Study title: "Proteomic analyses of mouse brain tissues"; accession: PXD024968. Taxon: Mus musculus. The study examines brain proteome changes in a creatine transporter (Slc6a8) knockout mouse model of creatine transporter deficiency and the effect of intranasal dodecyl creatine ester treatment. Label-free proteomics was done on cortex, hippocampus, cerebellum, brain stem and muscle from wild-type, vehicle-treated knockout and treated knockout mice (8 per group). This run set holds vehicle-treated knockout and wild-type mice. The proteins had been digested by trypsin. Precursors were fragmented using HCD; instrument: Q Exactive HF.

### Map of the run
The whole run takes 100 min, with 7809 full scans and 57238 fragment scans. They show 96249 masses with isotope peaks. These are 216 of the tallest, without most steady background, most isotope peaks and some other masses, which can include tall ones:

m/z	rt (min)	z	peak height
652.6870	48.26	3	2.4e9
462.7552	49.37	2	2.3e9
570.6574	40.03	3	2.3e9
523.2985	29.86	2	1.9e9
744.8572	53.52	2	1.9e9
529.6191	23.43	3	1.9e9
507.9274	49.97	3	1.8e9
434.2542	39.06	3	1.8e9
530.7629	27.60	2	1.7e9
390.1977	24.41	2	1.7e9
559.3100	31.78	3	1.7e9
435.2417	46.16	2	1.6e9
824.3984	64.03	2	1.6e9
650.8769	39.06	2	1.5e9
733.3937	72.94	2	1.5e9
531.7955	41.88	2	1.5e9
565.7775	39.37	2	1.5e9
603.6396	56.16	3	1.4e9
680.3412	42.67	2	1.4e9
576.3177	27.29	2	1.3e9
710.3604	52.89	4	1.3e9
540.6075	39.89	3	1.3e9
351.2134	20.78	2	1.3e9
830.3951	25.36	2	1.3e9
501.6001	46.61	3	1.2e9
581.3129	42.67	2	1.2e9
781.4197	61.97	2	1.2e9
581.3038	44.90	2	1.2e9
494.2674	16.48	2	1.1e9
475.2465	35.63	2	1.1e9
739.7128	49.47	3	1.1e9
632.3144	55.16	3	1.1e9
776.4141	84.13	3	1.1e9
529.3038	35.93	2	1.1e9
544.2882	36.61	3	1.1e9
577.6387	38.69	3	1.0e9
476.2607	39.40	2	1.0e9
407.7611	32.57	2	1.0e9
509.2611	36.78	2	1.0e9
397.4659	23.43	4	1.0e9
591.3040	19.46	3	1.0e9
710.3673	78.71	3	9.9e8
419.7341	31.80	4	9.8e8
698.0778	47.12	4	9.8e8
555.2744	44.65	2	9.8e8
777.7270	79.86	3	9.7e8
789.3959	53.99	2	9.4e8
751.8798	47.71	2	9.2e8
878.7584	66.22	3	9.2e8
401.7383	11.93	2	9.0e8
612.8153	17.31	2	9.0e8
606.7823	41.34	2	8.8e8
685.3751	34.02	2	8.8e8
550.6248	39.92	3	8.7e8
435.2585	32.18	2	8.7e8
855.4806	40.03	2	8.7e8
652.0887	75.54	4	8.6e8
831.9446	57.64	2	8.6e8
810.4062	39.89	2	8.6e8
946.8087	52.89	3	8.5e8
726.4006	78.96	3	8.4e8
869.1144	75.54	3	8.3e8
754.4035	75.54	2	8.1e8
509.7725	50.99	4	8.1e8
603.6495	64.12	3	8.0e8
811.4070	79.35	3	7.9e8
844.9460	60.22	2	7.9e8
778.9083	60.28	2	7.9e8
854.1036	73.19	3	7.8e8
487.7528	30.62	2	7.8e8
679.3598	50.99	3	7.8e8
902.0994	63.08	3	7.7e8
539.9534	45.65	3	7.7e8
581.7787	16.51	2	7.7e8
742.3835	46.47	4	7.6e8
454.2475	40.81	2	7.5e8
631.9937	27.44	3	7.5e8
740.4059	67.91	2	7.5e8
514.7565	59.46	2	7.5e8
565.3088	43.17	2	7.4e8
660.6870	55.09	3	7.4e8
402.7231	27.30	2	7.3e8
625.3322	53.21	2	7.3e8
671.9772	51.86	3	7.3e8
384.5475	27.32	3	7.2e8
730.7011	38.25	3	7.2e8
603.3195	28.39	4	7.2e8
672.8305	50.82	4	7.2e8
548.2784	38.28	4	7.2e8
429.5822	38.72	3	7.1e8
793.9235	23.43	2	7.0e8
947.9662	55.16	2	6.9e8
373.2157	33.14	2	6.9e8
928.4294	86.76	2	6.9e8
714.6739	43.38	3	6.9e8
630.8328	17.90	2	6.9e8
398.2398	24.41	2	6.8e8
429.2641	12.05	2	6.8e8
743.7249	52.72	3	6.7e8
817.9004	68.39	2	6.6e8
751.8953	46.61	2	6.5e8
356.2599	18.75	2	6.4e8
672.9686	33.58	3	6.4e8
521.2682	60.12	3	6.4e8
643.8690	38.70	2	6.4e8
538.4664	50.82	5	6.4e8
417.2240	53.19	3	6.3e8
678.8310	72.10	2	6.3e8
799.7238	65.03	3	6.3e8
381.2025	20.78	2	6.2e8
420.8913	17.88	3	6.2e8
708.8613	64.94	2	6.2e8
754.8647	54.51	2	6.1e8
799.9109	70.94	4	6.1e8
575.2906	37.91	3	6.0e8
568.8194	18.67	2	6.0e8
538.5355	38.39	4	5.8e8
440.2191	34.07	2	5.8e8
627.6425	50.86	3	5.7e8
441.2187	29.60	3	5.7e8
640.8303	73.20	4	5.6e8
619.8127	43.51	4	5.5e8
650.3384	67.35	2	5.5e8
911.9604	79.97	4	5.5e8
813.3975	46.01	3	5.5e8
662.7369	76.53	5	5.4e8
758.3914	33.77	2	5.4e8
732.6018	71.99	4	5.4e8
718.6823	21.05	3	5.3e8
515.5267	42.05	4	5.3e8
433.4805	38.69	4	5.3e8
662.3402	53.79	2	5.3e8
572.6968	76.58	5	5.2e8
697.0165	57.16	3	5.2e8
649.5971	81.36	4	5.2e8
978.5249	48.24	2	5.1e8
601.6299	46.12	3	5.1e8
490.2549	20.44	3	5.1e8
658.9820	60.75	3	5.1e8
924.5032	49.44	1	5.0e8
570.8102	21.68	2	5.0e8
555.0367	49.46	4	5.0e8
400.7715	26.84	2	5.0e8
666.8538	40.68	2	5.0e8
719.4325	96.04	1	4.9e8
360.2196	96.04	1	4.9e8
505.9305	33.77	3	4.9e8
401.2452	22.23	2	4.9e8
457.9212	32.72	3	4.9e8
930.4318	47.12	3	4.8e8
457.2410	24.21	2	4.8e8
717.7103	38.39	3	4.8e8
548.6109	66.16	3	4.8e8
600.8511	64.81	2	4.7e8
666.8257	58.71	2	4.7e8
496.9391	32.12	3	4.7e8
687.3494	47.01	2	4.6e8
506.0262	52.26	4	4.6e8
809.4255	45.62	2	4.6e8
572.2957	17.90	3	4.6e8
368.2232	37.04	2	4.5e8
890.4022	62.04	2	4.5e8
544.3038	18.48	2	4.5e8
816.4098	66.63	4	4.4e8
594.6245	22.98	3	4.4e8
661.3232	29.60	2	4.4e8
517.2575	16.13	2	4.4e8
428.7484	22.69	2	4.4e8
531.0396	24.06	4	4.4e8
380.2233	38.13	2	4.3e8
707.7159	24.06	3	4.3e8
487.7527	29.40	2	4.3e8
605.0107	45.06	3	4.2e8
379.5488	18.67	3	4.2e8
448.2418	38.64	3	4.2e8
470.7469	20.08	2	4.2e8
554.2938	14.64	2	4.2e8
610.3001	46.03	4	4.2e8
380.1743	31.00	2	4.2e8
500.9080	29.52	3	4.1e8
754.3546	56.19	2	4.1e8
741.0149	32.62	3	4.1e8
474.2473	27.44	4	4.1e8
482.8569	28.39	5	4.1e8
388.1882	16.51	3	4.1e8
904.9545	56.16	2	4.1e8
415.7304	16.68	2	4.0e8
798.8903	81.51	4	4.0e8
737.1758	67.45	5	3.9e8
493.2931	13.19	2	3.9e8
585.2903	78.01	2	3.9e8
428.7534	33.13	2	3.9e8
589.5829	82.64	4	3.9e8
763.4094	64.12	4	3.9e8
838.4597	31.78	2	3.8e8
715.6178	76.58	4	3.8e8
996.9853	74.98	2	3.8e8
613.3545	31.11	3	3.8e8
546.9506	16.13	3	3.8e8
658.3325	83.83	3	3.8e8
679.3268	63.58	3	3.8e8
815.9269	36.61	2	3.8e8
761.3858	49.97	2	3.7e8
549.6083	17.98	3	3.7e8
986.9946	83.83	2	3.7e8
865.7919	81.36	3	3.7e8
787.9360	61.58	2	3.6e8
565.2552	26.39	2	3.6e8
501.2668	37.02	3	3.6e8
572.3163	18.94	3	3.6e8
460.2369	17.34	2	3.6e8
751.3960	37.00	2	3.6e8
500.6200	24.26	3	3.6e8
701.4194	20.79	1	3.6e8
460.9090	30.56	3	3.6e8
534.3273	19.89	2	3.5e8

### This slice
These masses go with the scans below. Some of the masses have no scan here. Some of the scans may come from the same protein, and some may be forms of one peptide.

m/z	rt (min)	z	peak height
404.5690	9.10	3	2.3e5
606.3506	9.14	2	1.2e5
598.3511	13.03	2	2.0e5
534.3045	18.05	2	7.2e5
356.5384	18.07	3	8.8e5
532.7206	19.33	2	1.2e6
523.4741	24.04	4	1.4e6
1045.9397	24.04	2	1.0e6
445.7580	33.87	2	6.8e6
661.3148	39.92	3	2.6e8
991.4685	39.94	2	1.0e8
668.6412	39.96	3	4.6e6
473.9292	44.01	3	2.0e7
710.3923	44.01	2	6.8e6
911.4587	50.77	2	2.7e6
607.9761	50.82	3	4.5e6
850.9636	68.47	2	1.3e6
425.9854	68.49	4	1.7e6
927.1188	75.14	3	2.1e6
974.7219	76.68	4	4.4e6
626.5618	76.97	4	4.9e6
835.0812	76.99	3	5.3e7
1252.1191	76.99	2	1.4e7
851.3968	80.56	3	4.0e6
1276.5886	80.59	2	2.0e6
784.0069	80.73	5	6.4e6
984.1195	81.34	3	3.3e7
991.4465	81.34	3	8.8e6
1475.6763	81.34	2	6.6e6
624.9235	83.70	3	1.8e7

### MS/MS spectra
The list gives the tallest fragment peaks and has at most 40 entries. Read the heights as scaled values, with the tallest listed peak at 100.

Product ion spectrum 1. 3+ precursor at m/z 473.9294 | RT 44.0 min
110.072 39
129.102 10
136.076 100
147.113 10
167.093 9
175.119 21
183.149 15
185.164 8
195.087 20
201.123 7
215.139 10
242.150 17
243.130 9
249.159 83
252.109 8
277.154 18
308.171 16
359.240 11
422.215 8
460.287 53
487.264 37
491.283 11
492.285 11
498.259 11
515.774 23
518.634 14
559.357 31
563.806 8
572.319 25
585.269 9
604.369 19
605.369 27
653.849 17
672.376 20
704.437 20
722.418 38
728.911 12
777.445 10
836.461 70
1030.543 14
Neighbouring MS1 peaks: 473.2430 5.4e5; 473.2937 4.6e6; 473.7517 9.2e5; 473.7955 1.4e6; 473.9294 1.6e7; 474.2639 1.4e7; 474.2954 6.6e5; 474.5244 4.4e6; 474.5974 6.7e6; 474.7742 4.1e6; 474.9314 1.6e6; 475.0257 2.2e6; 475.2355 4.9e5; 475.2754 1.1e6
Fragment ions: 136.076: immonium Y, 249.159: a2+, 836.461: y7+, 460.287: y4+, 110.072: immonium H, 722.418: y6+, 487.264: y8++, 559.357: y5+, 572.319: y10++, 515.774: y9++, 175.119: y1+, 195.087: internal GH, 277.154: b2+, 653.849: y11++, 308.171: internal LGH, 1030.543: y9+, 359.240: y3+, 167.093: internal GH-CO, 422.215: b7-H2O++, 563.806: y10-NH3++, 252.109: internal HN, 201.123: internal VT
First choice: LYLGHNYVTAIR
Estimated confidence: 0.99
Alternative assignments: nothing close

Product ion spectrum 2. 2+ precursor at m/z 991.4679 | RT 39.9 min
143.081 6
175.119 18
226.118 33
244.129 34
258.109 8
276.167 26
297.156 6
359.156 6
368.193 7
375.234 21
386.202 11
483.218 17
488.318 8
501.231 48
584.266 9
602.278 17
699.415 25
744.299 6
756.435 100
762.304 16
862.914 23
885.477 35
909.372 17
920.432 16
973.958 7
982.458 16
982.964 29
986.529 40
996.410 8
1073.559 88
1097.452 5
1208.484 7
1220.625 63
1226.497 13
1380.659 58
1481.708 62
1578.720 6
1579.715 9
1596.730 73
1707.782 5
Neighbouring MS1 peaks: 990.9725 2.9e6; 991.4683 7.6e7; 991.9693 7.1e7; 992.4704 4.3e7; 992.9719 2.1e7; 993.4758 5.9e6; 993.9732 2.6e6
Fragment ions: 756.435: y7+, 1073.559: y10+, 1596.730: y14+, 1220.625: y11+, 1481.708: y13+, 1380.659: y12+, 501.231: b5+, 986.529: y9+, 885.477: y8+, 244.129: internal DK, 982.964: p-NH3++, 276.167: y2+, 699.415: y6+, 862.914: y15++, 375.234: y3+, 175.119: y1+, 909.372: b8+, 602.278: b6+, 483.218: b5-H2O+, 982.458: p-H2O++, 920.432: y16++, 762.304: b7+, 1226.497: b11+, 386.202: b4+, 1579.715: y14-NH3+, 584.266: b6-H2O+, 488.318: y4+, 258.109: b3+, 996.410: b9+, 368.193: b4-H2O+, 1208.484: b11-H2O+, 744.299: b7-H2O+, 359.156: internal DKD, 143.081: b2+, 1578.720: y14-H2O+, 1097.452: b10+, 1707.782: y15-NH3+
First choice: AADKDTC(cam)FSTEGPNLVTR
Estimated confidence: 0.99
Alternative assignments: nothing close

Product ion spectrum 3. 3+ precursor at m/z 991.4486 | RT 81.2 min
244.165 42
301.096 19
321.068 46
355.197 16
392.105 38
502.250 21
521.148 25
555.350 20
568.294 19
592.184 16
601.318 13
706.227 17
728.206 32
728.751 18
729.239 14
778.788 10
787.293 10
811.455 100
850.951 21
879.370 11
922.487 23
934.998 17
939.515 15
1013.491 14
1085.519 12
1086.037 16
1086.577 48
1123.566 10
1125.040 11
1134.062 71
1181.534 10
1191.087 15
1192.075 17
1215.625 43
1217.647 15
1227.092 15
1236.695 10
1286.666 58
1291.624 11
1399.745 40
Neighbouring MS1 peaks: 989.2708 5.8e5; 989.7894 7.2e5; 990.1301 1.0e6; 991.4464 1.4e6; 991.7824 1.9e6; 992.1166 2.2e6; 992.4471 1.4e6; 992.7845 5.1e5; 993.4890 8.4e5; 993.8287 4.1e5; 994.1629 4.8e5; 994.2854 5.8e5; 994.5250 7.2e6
Fragment ions: none made
First choice: no confident match

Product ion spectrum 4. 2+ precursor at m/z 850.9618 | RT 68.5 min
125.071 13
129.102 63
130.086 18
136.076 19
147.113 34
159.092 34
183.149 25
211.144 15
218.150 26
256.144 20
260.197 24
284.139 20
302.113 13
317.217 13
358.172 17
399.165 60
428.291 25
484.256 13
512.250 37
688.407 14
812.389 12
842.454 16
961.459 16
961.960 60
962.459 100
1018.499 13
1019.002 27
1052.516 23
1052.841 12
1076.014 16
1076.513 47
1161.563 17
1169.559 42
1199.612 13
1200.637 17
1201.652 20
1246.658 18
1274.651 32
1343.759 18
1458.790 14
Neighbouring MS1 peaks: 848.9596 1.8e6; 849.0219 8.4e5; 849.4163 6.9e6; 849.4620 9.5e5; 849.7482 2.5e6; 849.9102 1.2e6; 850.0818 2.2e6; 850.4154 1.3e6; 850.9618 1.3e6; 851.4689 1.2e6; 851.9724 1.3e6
Fragment ions: 129.102: y1-H2O+, 159.092: immonium W, 147.113: y1+, 260.197: y2+, 130.086: y1-NH3+, 1343.759: y11+, 358.172: b3+, 842.454: p-NH3++, 688.407: y5+, 1458.790: y12+, 1199.612: b10+
First choice: KNN(deam)GKEDLIWEILK
Estimated confidence: 0.85
Alternative assignments: another sequence or form 0.15

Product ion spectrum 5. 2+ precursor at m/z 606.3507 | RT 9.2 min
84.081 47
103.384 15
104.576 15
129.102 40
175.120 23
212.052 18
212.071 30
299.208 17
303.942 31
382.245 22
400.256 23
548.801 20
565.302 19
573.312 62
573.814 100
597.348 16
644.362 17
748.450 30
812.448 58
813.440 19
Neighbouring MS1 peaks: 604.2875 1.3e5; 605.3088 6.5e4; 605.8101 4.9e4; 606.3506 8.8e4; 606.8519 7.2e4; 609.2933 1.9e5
Fragment ions: 812.448: y7+, 84.081: immonium K-NH3, 748.450: y7-CH4SO+, 400.256: b4+, 175.120: y1+, 382.245: b4-H2O+, 644.362: y5+, 299.208: b3+, 597.348: p-H2O++
First choice: KAVTPAPPM(ox)KR
Estimated confidence: 0.90
Alternative assignments: nothing close

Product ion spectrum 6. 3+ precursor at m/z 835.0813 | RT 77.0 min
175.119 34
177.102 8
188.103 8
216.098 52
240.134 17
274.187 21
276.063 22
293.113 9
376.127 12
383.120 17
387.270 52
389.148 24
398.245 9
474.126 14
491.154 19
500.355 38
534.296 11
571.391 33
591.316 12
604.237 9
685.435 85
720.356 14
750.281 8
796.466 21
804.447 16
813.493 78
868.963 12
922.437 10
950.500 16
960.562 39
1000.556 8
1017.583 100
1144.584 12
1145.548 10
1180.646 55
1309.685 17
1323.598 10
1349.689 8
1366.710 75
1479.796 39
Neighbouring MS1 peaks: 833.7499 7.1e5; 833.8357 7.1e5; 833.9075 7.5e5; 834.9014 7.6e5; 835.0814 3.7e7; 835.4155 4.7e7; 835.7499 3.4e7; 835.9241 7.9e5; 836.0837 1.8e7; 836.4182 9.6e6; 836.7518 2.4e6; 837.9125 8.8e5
Fragment ions: 1017.583: y9+, 685.435: y6+, 813.493: y7+, 1366.710: y12+, 1180.646: y10+, 216.098: b2+, 387.270: y3+, 1479.796: y13+, 960.562: y8+, 500.355: y4+, 175.119: y1+, 571.391: y5+, 389.148: internal C(cam)DL, 276.063: internal C(cam)D, 274.187: y2+, 796.466: y7-NH3+, 491.154: b4+, 1309.685: y11+, 804.447: y14++, 950.500: y16++, 474.126: b4-NH3+, 376.127: b3+, 868.963: y15++, 1323.598: b11+, 604.237: b5+, 293.113: internal YE, 1349.689: y12-NH3+, 1000.556: y9-NH3+, 188.103: a2+, 750.281: b6-NH3+
First choice: TNC(cam)DLYEKLGEYGFQNAILVR
Estimated confidence: 0.99
Alternative assignments: nothing close

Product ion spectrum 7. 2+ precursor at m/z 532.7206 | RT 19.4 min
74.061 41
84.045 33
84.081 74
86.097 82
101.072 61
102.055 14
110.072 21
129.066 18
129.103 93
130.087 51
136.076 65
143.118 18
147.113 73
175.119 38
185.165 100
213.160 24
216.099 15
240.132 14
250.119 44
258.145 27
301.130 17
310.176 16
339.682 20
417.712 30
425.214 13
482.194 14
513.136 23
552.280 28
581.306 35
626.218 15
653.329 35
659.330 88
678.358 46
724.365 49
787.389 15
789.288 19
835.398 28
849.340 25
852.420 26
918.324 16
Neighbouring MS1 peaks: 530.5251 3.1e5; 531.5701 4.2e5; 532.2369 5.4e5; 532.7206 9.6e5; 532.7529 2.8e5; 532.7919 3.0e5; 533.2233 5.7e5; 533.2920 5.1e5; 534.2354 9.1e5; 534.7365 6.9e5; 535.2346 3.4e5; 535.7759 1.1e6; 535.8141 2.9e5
Fragment ions: 129.103: y1-H2O+, 86.097: immonium L/I, 84.081: immonium K-NH3, 147.113: y1+, 136.076: immonium Y, 130.087: y1-NH3+, 74.061: a1+, 84.045: immonium E-H2O, 258.145: y2-H2O+, 849.340: y6+, 513.136: b4+, 789.288: b6+, 918.324: b7+, 626.218: b5+, 216.099: b2+, 482.194: y7++, 102.055: immonium E
First choice: TNC(cam)DLYEK, carrying a sodium ion in place of a proton (+21.982 Da) at an undetermined site
Estimated confidence: 0.90
Alternative assignments: nothing close

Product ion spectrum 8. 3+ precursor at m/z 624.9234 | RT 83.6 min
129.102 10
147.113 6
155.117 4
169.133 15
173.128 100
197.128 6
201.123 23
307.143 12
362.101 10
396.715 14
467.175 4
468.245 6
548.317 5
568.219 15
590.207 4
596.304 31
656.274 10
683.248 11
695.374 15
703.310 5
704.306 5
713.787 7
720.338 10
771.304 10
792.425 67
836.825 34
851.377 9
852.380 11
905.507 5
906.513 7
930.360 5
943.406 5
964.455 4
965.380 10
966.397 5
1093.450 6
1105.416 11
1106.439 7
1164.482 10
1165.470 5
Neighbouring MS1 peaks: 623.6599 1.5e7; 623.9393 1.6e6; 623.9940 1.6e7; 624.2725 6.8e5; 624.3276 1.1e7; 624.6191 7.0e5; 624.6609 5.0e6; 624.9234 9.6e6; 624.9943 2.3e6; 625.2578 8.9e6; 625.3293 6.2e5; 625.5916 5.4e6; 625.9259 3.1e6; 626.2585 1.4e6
Fragment ions: none made
First choice: unidentified

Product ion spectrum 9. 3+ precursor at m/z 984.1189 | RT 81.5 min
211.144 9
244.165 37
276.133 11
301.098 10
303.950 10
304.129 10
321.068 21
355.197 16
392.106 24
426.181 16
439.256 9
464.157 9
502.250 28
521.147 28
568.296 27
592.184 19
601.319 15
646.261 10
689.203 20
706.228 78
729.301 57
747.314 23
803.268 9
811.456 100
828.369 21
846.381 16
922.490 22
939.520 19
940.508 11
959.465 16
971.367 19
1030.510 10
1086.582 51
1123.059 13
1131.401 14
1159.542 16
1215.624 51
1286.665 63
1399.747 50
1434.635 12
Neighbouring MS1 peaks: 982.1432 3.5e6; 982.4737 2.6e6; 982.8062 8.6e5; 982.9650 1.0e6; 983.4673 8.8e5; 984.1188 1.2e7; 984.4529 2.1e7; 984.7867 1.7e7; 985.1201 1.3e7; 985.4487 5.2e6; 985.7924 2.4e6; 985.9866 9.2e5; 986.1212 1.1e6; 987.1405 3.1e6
Fragment ions: 811.456: y7+, 706.228: b6+, 1286.665: y11+, 1086.582: y9+, 1215.624: y10+, 1399.747: y12+, 244.165: y2+, 502.250: y4+, 521.147: b4+, 568.296: internal PLVEE, 392.106: b3+, 922.490: y8-NH3+, 321.068: b2+, 689.203: b6-NH3+, 939.520: y8+, 592.184: b5+, 971.367: b9+, 426.181: internal PPAC(cam), 355.197: y3-H2O+, 601.319: y5+, 1131.401: b10+, 1123.059: y20++, 276.133: internal FQ, 646.261: internal PPAC(cam)YG, 211.144: internal PL, 439.256: internal PLVE
First choice: C(cam)C(cam)AEANPPAC(cam)YGTVLAEFQPLVEEPK
Estimated confidence: 0.99
Alternative assignments: nothing close

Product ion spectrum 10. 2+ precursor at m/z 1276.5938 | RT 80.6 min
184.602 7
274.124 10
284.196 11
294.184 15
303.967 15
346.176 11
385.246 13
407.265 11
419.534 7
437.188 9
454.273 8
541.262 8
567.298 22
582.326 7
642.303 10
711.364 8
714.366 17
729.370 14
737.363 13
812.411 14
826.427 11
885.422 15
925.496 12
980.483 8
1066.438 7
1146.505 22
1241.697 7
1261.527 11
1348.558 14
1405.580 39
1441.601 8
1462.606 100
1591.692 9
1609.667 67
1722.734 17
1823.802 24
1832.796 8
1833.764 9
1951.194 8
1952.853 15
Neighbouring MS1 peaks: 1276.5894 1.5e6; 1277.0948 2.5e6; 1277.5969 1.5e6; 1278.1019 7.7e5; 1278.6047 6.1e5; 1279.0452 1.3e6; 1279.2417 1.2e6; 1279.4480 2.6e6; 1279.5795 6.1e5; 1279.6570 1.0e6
Fragment ions: 1462.606: y13+, 1609.667: y14+, 1405.580: y12+, 1823.802: y16+, 1146.505: y9+, 567.298: y4+, 1722.734: y15+, 714.366: y5+, 1952.853: y17+, 294.184: y2+, 885.422: y7+, 1348.558: y11+, 729.370: b7+, 812.411: b8-H2O+, 385.246: b4+, 925.496: b9-H2O+, 1261.527: y10+, 284.196: b3+, 407.265: y3+, 1591.692: y14-H2O+, 454.273: b5-H2O+, 711.364: b7-H2O+, 582.326: b6-H2O+
First choice: AVLTSQETLFGGSDC(cam)TGNFC(cam)LFK
Estimated confidence: 0.99
Alternative assignments: nothing close

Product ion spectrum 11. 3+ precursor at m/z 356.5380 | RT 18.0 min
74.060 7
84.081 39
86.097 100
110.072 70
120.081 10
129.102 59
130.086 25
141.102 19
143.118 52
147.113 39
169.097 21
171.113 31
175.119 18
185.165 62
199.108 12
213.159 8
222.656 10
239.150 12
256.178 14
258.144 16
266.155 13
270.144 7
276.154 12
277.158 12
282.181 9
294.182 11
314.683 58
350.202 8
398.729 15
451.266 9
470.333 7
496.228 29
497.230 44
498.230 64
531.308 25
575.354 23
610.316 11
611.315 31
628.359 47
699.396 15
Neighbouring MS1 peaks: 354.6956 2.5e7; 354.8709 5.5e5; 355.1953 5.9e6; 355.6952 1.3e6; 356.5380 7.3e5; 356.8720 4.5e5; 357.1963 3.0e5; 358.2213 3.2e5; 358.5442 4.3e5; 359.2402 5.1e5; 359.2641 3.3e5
Fragment ions: 314.683: y5++, 143.118: a2+, 628.359: y5+, 84.081: immonium K-NH3, 171.113: b2+, 531.308: y4+, 175.119: y1+, 398.729: y7++, 699.396: y6+, 266.155: y4++, 350.202: y6++, 74.060: immonium T, 270.144: internal TPA
First choice: AVTPAPPMKR
Estimated confidence: 0.99
Alternative assignments: nothing close

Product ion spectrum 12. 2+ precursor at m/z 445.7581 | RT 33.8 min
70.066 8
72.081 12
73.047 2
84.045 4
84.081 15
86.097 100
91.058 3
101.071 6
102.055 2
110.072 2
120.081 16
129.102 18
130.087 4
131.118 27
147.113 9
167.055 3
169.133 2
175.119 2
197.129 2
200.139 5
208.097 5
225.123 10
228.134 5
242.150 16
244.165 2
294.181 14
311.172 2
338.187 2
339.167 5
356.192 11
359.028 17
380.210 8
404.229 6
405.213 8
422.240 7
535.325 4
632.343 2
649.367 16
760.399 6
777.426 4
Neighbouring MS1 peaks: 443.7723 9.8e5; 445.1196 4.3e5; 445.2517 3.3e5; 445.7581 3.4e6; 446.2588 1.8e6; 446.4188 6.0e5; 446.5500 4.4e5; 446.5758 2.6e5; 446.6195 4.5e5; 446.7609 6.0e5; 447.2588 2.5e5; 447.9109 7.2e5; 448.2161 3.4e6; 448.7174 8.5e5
Fragment ions: 86.097: immonium L/I, 129.102: y1-H2O+, 242.150: b2+, 120.081: immonium F, 649.367: y5+, 84.081: immonium K-NH3, 294.181: y2+, 356.192: b3+, 225.123: b2-NH3+, 147.113: y1+, 405.213: y3-NH3+, 422.240: y3+, 404.229: y3-H2O+, 101.071: immonium Q, 760.399: y6-NH3+, 200.139: internal NI-CO, 228.134: internal NI, 339.167: b3-NH3+, 130.087: y1-NH3+, 84.045: immonium Q-NH3, 535.325: y4+, 777.426: y6+, 632.343: y5-NH3+
First choice: LQNIQFK
Estimated confidence: 0.99
Alternative assignments: nothing close

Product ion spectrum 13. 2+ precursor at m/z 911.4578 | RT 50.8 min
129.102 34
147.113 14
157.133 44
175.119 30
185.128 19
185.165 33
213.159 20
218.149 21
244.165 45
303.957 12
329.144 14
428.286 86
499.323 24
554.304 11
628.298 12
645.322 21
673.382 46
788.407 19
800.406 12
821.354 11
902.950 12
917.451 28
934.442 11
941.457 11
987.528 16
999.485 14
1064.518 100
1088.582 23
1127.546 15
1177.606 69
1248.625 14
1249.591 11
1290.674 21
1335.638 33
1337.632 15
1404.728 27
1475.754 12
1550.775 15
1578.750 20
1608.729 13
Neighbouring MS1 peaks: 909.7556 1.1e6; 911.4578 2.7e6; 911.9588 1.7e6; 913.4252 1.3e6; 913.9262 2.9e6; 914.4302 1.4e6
Fragment ions: 1064.518: y8+, 1177.606: y9+, 673.382: y5+, 244.165: y2+, 129.102: y1-H2O+, 917.451: y7+, 1404.728: y11+, 645.322: b7+, 1290.674: y10+, 1578.750: b14+, 788.407: y6+, 329.144: b4-H2O+, 147.113: y1+, 902.950: p-NH3++, 628.298: b7-NH3+, 1475.754: y12+
First choice: ASSTANLIFEDC(cam)RIPK
Estimated confidence: 0.99
Alternative assignments: nothing close

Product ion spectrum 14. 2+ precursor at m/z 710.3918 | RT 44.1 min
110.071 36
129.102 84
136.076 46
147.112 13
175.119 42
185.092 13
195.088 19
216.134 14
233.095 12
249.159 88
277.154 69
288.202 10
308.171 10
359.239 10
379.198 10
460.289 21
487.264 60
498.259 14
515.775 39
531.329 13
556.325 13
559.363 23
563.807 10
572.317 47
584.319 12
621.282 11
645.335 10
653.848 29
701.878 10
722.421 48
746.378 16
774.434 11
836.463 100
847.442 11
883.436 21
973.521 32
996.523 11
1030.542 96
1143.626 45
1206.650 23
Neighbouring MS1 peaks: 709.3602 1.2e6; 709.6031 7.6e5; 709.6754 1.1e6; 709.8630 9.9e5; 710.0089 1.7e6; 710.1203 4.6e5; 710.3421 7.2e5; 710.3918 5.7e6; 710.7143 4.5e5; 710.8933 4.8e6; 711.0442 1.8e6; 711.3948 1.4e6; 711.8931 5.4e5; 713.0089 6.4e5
The same neutral mass as scan 1, at another charge and at about the same time. The peaks in common include that scan's y4+, y6+, y7+, y8++, y9+, y9++, y10++ and y11++.
Fragment ions: 836.463: y7+, 1030.542: y9+, 249.159: a2+, 277.154: b2+, 487.264: y8++, 722.421: y6+, 572.317: y10++, 136.076: immonium Y, 1143.626: y10+, 175.119: y1+, 515.775: y9++, 110.071: immonium H, 973.521: y8+, 653.848: y11++, 460.289: y4+, 195.088: internal GH, 556.325: a5+, 584.319: b5+, 701.878: p-NH3++, 563.807: y10-NH3++, 359.239: y3+, 308.171: internal LGH, 288.202: y2+, 645.335: y11-NH3++
First choice: LYLGHNYVTAIR
Estimated confidence: 0.99
Alternative assignments: nothing close

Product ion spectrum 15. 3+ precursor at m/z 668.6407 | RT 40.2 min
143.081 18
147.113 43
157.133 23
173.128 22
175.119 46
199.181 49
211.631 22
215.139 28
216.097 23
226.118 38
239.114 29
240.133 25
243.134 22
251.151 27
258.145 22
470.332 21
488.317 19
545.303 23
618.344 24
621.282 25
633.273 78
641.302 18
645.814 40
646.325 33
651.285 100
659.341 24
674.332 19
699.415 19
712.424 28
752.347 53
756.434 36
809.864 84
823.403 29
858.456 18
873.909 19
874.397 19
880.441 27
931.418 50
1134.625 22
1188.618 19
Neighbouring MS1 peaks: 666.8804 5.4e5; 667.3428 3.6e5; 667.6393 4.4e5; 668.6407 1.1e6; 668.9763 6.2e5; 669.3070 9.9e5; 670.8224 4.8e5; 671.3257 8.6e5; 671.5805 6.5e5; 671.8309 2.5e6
Fragment ions: 809.864: y14++, 931.418: y16++, 175.119: y1+, 756.434: y7+, 621.282: y16+++, 699.415: y6+, 873.909: y15++, 488.317: y4+, 143.081: b2+
First choice: AADKDTC(cam)FSTEGPNLVTR with a sodium ion in place of a proton (+21.982 Da); the site is not settled
Estimated confidence: 0.40
Alternative assignments: another sequence or form 0.60

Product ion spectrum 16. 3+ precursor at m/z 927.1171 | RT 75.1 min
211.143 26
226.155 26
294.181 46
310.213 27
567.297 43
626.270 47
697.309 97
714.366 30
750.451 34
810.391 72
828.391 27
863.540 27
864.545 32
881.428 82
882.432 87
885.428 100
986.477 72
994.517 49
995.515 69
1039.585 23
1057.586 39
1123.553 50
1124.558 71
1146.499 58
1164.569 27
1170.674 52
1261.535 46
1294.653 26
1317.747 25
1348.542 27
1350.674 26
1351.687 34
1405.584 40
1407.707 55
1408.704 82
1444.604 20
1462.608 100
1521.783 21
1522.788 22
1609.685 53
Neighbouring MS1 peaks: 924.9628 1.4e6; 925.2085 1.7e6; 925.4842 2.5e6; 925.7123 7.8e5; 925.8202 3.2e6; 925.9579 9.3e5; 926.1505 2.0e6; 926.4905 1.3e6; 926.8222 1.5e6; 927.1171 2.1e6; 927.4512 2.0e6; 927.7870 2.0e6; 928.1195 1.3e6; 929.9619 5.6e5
Relative to scan 10, this peptide measures about 227.16 Da heavier. The peaks in common include that scan's y4+, y5+, y7+, y9+, y10+, y12+, y13+ and y14+.
Fragment ions: 1462.608: y13+, 885.428: y7+, 986.477: y8+, 1146.499: y9+, 1609.685: y14+, 1170.674: b11+, 1261.535: y10+, 294.181: y2+, 567.297: y4+, 1405.584: y12+, 1057.586: b10+, 714.366: y5+, 211.143: b2-NH3+, 1317.747: b12+, 1039.585: b10-H2O+, 1444.604: y13-H2O+
First choice: VKAVLTSQETLFGGSDC(cam)TGNFC(cam)LFK
Estimated confidence: 0.99
Alternative assignments: nothing close

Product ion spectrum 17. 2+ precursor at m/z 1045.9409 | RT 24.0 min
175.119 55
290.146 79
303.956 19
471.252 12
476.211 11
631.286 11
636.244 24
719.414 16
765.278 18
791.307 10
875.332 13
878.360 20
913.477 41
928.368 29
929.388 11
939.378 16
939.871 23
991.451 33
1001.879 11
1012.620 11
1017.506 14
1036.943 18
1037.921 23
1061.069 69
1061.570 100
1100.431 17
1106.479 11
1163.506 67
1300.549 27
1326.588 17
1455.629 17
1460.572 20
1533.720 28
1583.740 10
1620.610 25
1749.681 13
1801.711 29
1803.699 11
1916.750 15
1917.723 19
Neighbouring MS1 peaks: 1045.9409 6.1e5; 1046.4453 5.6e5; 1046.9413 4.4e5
Fragment ions: 290.146: y2+, 1163.506: y10+, 175.119: y1+, 991.451: y8+, 1801.711: b15+, 928.368: b7+, 1300.549: y11+, 1620.610: y13+, 636.244: y5+, 1460.572: y12+, 878.360: y7+, 765.278: y6+, 1036.943: p-H2O++, 1326.588: b11+, 1455.629: b12+, 1100.431: b9+, 939.378: y15++, 1916.750: b16+, 1749.681: y14+, 875.332: y14++, 471.252: b4+, 1106.479: y9+, 476.211: y4+, 631.286: b5+, 791.307: b6+
First choice: VNKEC(cam)C(cam)HGDLLEC(cam)ADDR
Estimated confidence: 0.99
Alternative assignments: nothing close

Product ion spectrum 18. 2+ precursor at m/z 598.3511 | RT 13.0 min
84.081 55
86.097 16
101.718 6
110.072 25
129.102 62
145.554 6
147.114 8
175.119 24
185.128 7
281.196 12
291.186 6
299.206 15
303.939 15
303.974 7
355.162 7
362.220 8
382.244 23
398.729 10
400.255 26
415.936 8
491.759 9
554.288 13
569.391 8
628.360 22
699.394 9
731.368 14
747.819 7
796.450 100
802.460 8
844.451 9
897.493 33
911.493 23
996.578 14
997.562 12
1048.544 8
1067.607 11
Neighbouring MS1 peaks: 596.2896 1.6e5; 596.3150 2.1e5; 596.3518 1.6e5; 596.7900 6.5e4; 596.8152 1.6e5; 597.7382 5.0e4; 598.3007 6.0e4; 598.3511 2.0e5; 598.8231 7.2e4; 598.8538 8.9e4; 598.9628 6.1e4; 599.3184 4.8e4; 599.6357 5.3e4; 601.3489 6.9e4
Against scan 5, this peptide measures about 16.00 Da lighter. Shared peaks include scan 5's b3+, b4+ and y1+. Shifted by that mass: that scan's y5+ to 628.360, y7+ to 796.450.
Fragment ions: 796.450: y7+, 84.081: immonium K-NH3, 897.493: y8+, 400.255: b4+, 175.119: y1+, 382.244: b4-H2O+, 628.360: y5+, 299.206: b3+, 996.578: y9+, 281.196: b3-H2O+, 1067.607: y10+, 398.729: y7++, 699.394: y6+
First choice: KAVTPAPPMKR
Estimated confidence: 0.99
Alternative assignments: nothing close

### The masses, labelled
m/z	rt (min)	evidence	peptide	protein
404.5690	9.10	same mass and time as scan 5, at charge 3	KAVTPAPPM(ox)KR	Ndufa7
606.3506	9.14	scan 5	KAVTPAPPM(ox)KR	Ndufa7
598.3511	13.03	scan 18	KAVTPAPPMKR	Ndufa7
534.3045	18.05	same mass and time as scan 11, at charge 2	AVTPAPPMKR	Ndufa7
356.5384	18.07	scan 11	AVTPAPPMKR	Ndufa7
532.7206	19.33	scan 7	TNC(cam)DLYEK plus a sodium ion in place of a proton (+21.982 Da), site not determined	Alb
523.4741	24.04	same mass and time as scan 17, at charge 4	VNKEC(cam)C(cam)HGDLLEC(cam)ADDR	Alb
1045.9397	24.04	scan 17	VNKEC(cam)C(cam)HGDLLEC(cam)ADDR	Alb
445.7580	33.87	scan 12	LQNIQFK	Acads
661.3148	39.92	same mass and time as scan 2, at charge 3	AADKDTC(cam)FSTEGPNLVTR	Alb
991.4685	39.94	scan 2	AADKDTC(cam)FSTEGPNLVTR	Alb
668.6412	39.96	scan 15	AADKDTC(cam)FSTEGPNLVTR, carrying a sodium ion in place of a proton (+21.982 Da) at an undetermined site (only a guess)	Alb, if the peptide is right
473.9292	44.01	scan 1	LYLGHNYVTAIR	Tf
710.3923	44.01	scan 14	LYLGHNYVTAIR	Tf
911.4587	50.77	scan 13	ASSTANLIFEDC(cam)RIPK	Acads
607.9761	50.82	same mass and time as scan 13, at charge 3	ASSTANLIFEDC(cam)RIPK	Acads
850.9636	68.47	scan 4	KNN(deam)GKEDLIWEILK	Tf
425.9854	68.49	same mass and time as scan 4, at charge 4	KNN(deam)GKEDLIWEILK	Tf
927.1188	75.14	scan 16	VKAVLTSQETLFGGSDC(cam)TGNFC(cam)LFK	Tf
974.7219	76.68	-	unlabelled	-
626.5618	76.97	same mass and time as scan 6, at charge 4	TNC(cam)DLYEKLGEYGFQNAILVR	Alb
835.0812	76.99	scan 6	TNC(cam)DLYEKLGEYGFQNAILVR	Alb
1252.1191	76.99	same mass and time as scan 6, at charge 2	TNC(cam)DLYEKLGEYGFQNAILVR	Alb
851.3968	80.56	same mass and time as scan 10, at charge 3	AVLTSQETLFGGSDC(cam)TGNFC(cam)LFK	Tf
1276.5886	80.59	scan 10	AVLTSQETLFGGSDC(cam)TGNFC(cam)LFK	Tf
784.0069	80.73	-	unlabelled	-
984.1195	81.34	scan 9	C(cam)C(cam)AEANPPAC(cam)YGTVLAEFQPLVEEPK	Alb
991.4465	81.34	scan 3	unlabelled	-
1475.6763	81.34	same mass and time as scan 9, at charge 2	C(cam)C(cam)AEANPPAC(cam)YGTVLAEFQPLVEEPK	Alb
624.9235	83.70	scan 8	unlabelled	-

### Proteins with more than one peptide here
- Scans 1, 4, 10, 14 and 16: 4 peptides of Serotransferrin (Tf, Q921I1). These scans cover residues 274-287, 332-343 and 617-641 of its 697 residues.
- Scans 2, 6, 7, 9 and 17: 5 peptides of Albumin (Alb, P07724). These scans cover residues 265-281, 384-409, 414-434 and 585-602 of its 608 residues. Scan 15 may belong here too.
- Scans 5, 11 and 18: 2 peptides of NADH dehydrogenase [ubiquinone] 1 alpha subcomplex subunit 7 (Ndufa7, Q9Z1P6). These scans cover residues 93-103 of its 113 residues.
- Scans 12 and 13: 2 peptides of Short-chain specific acyl-CoA dehydrogenase, mitochondrial (Acads, Q07417). These scans cover residues 235-250 and 307-313 of its 412 residues.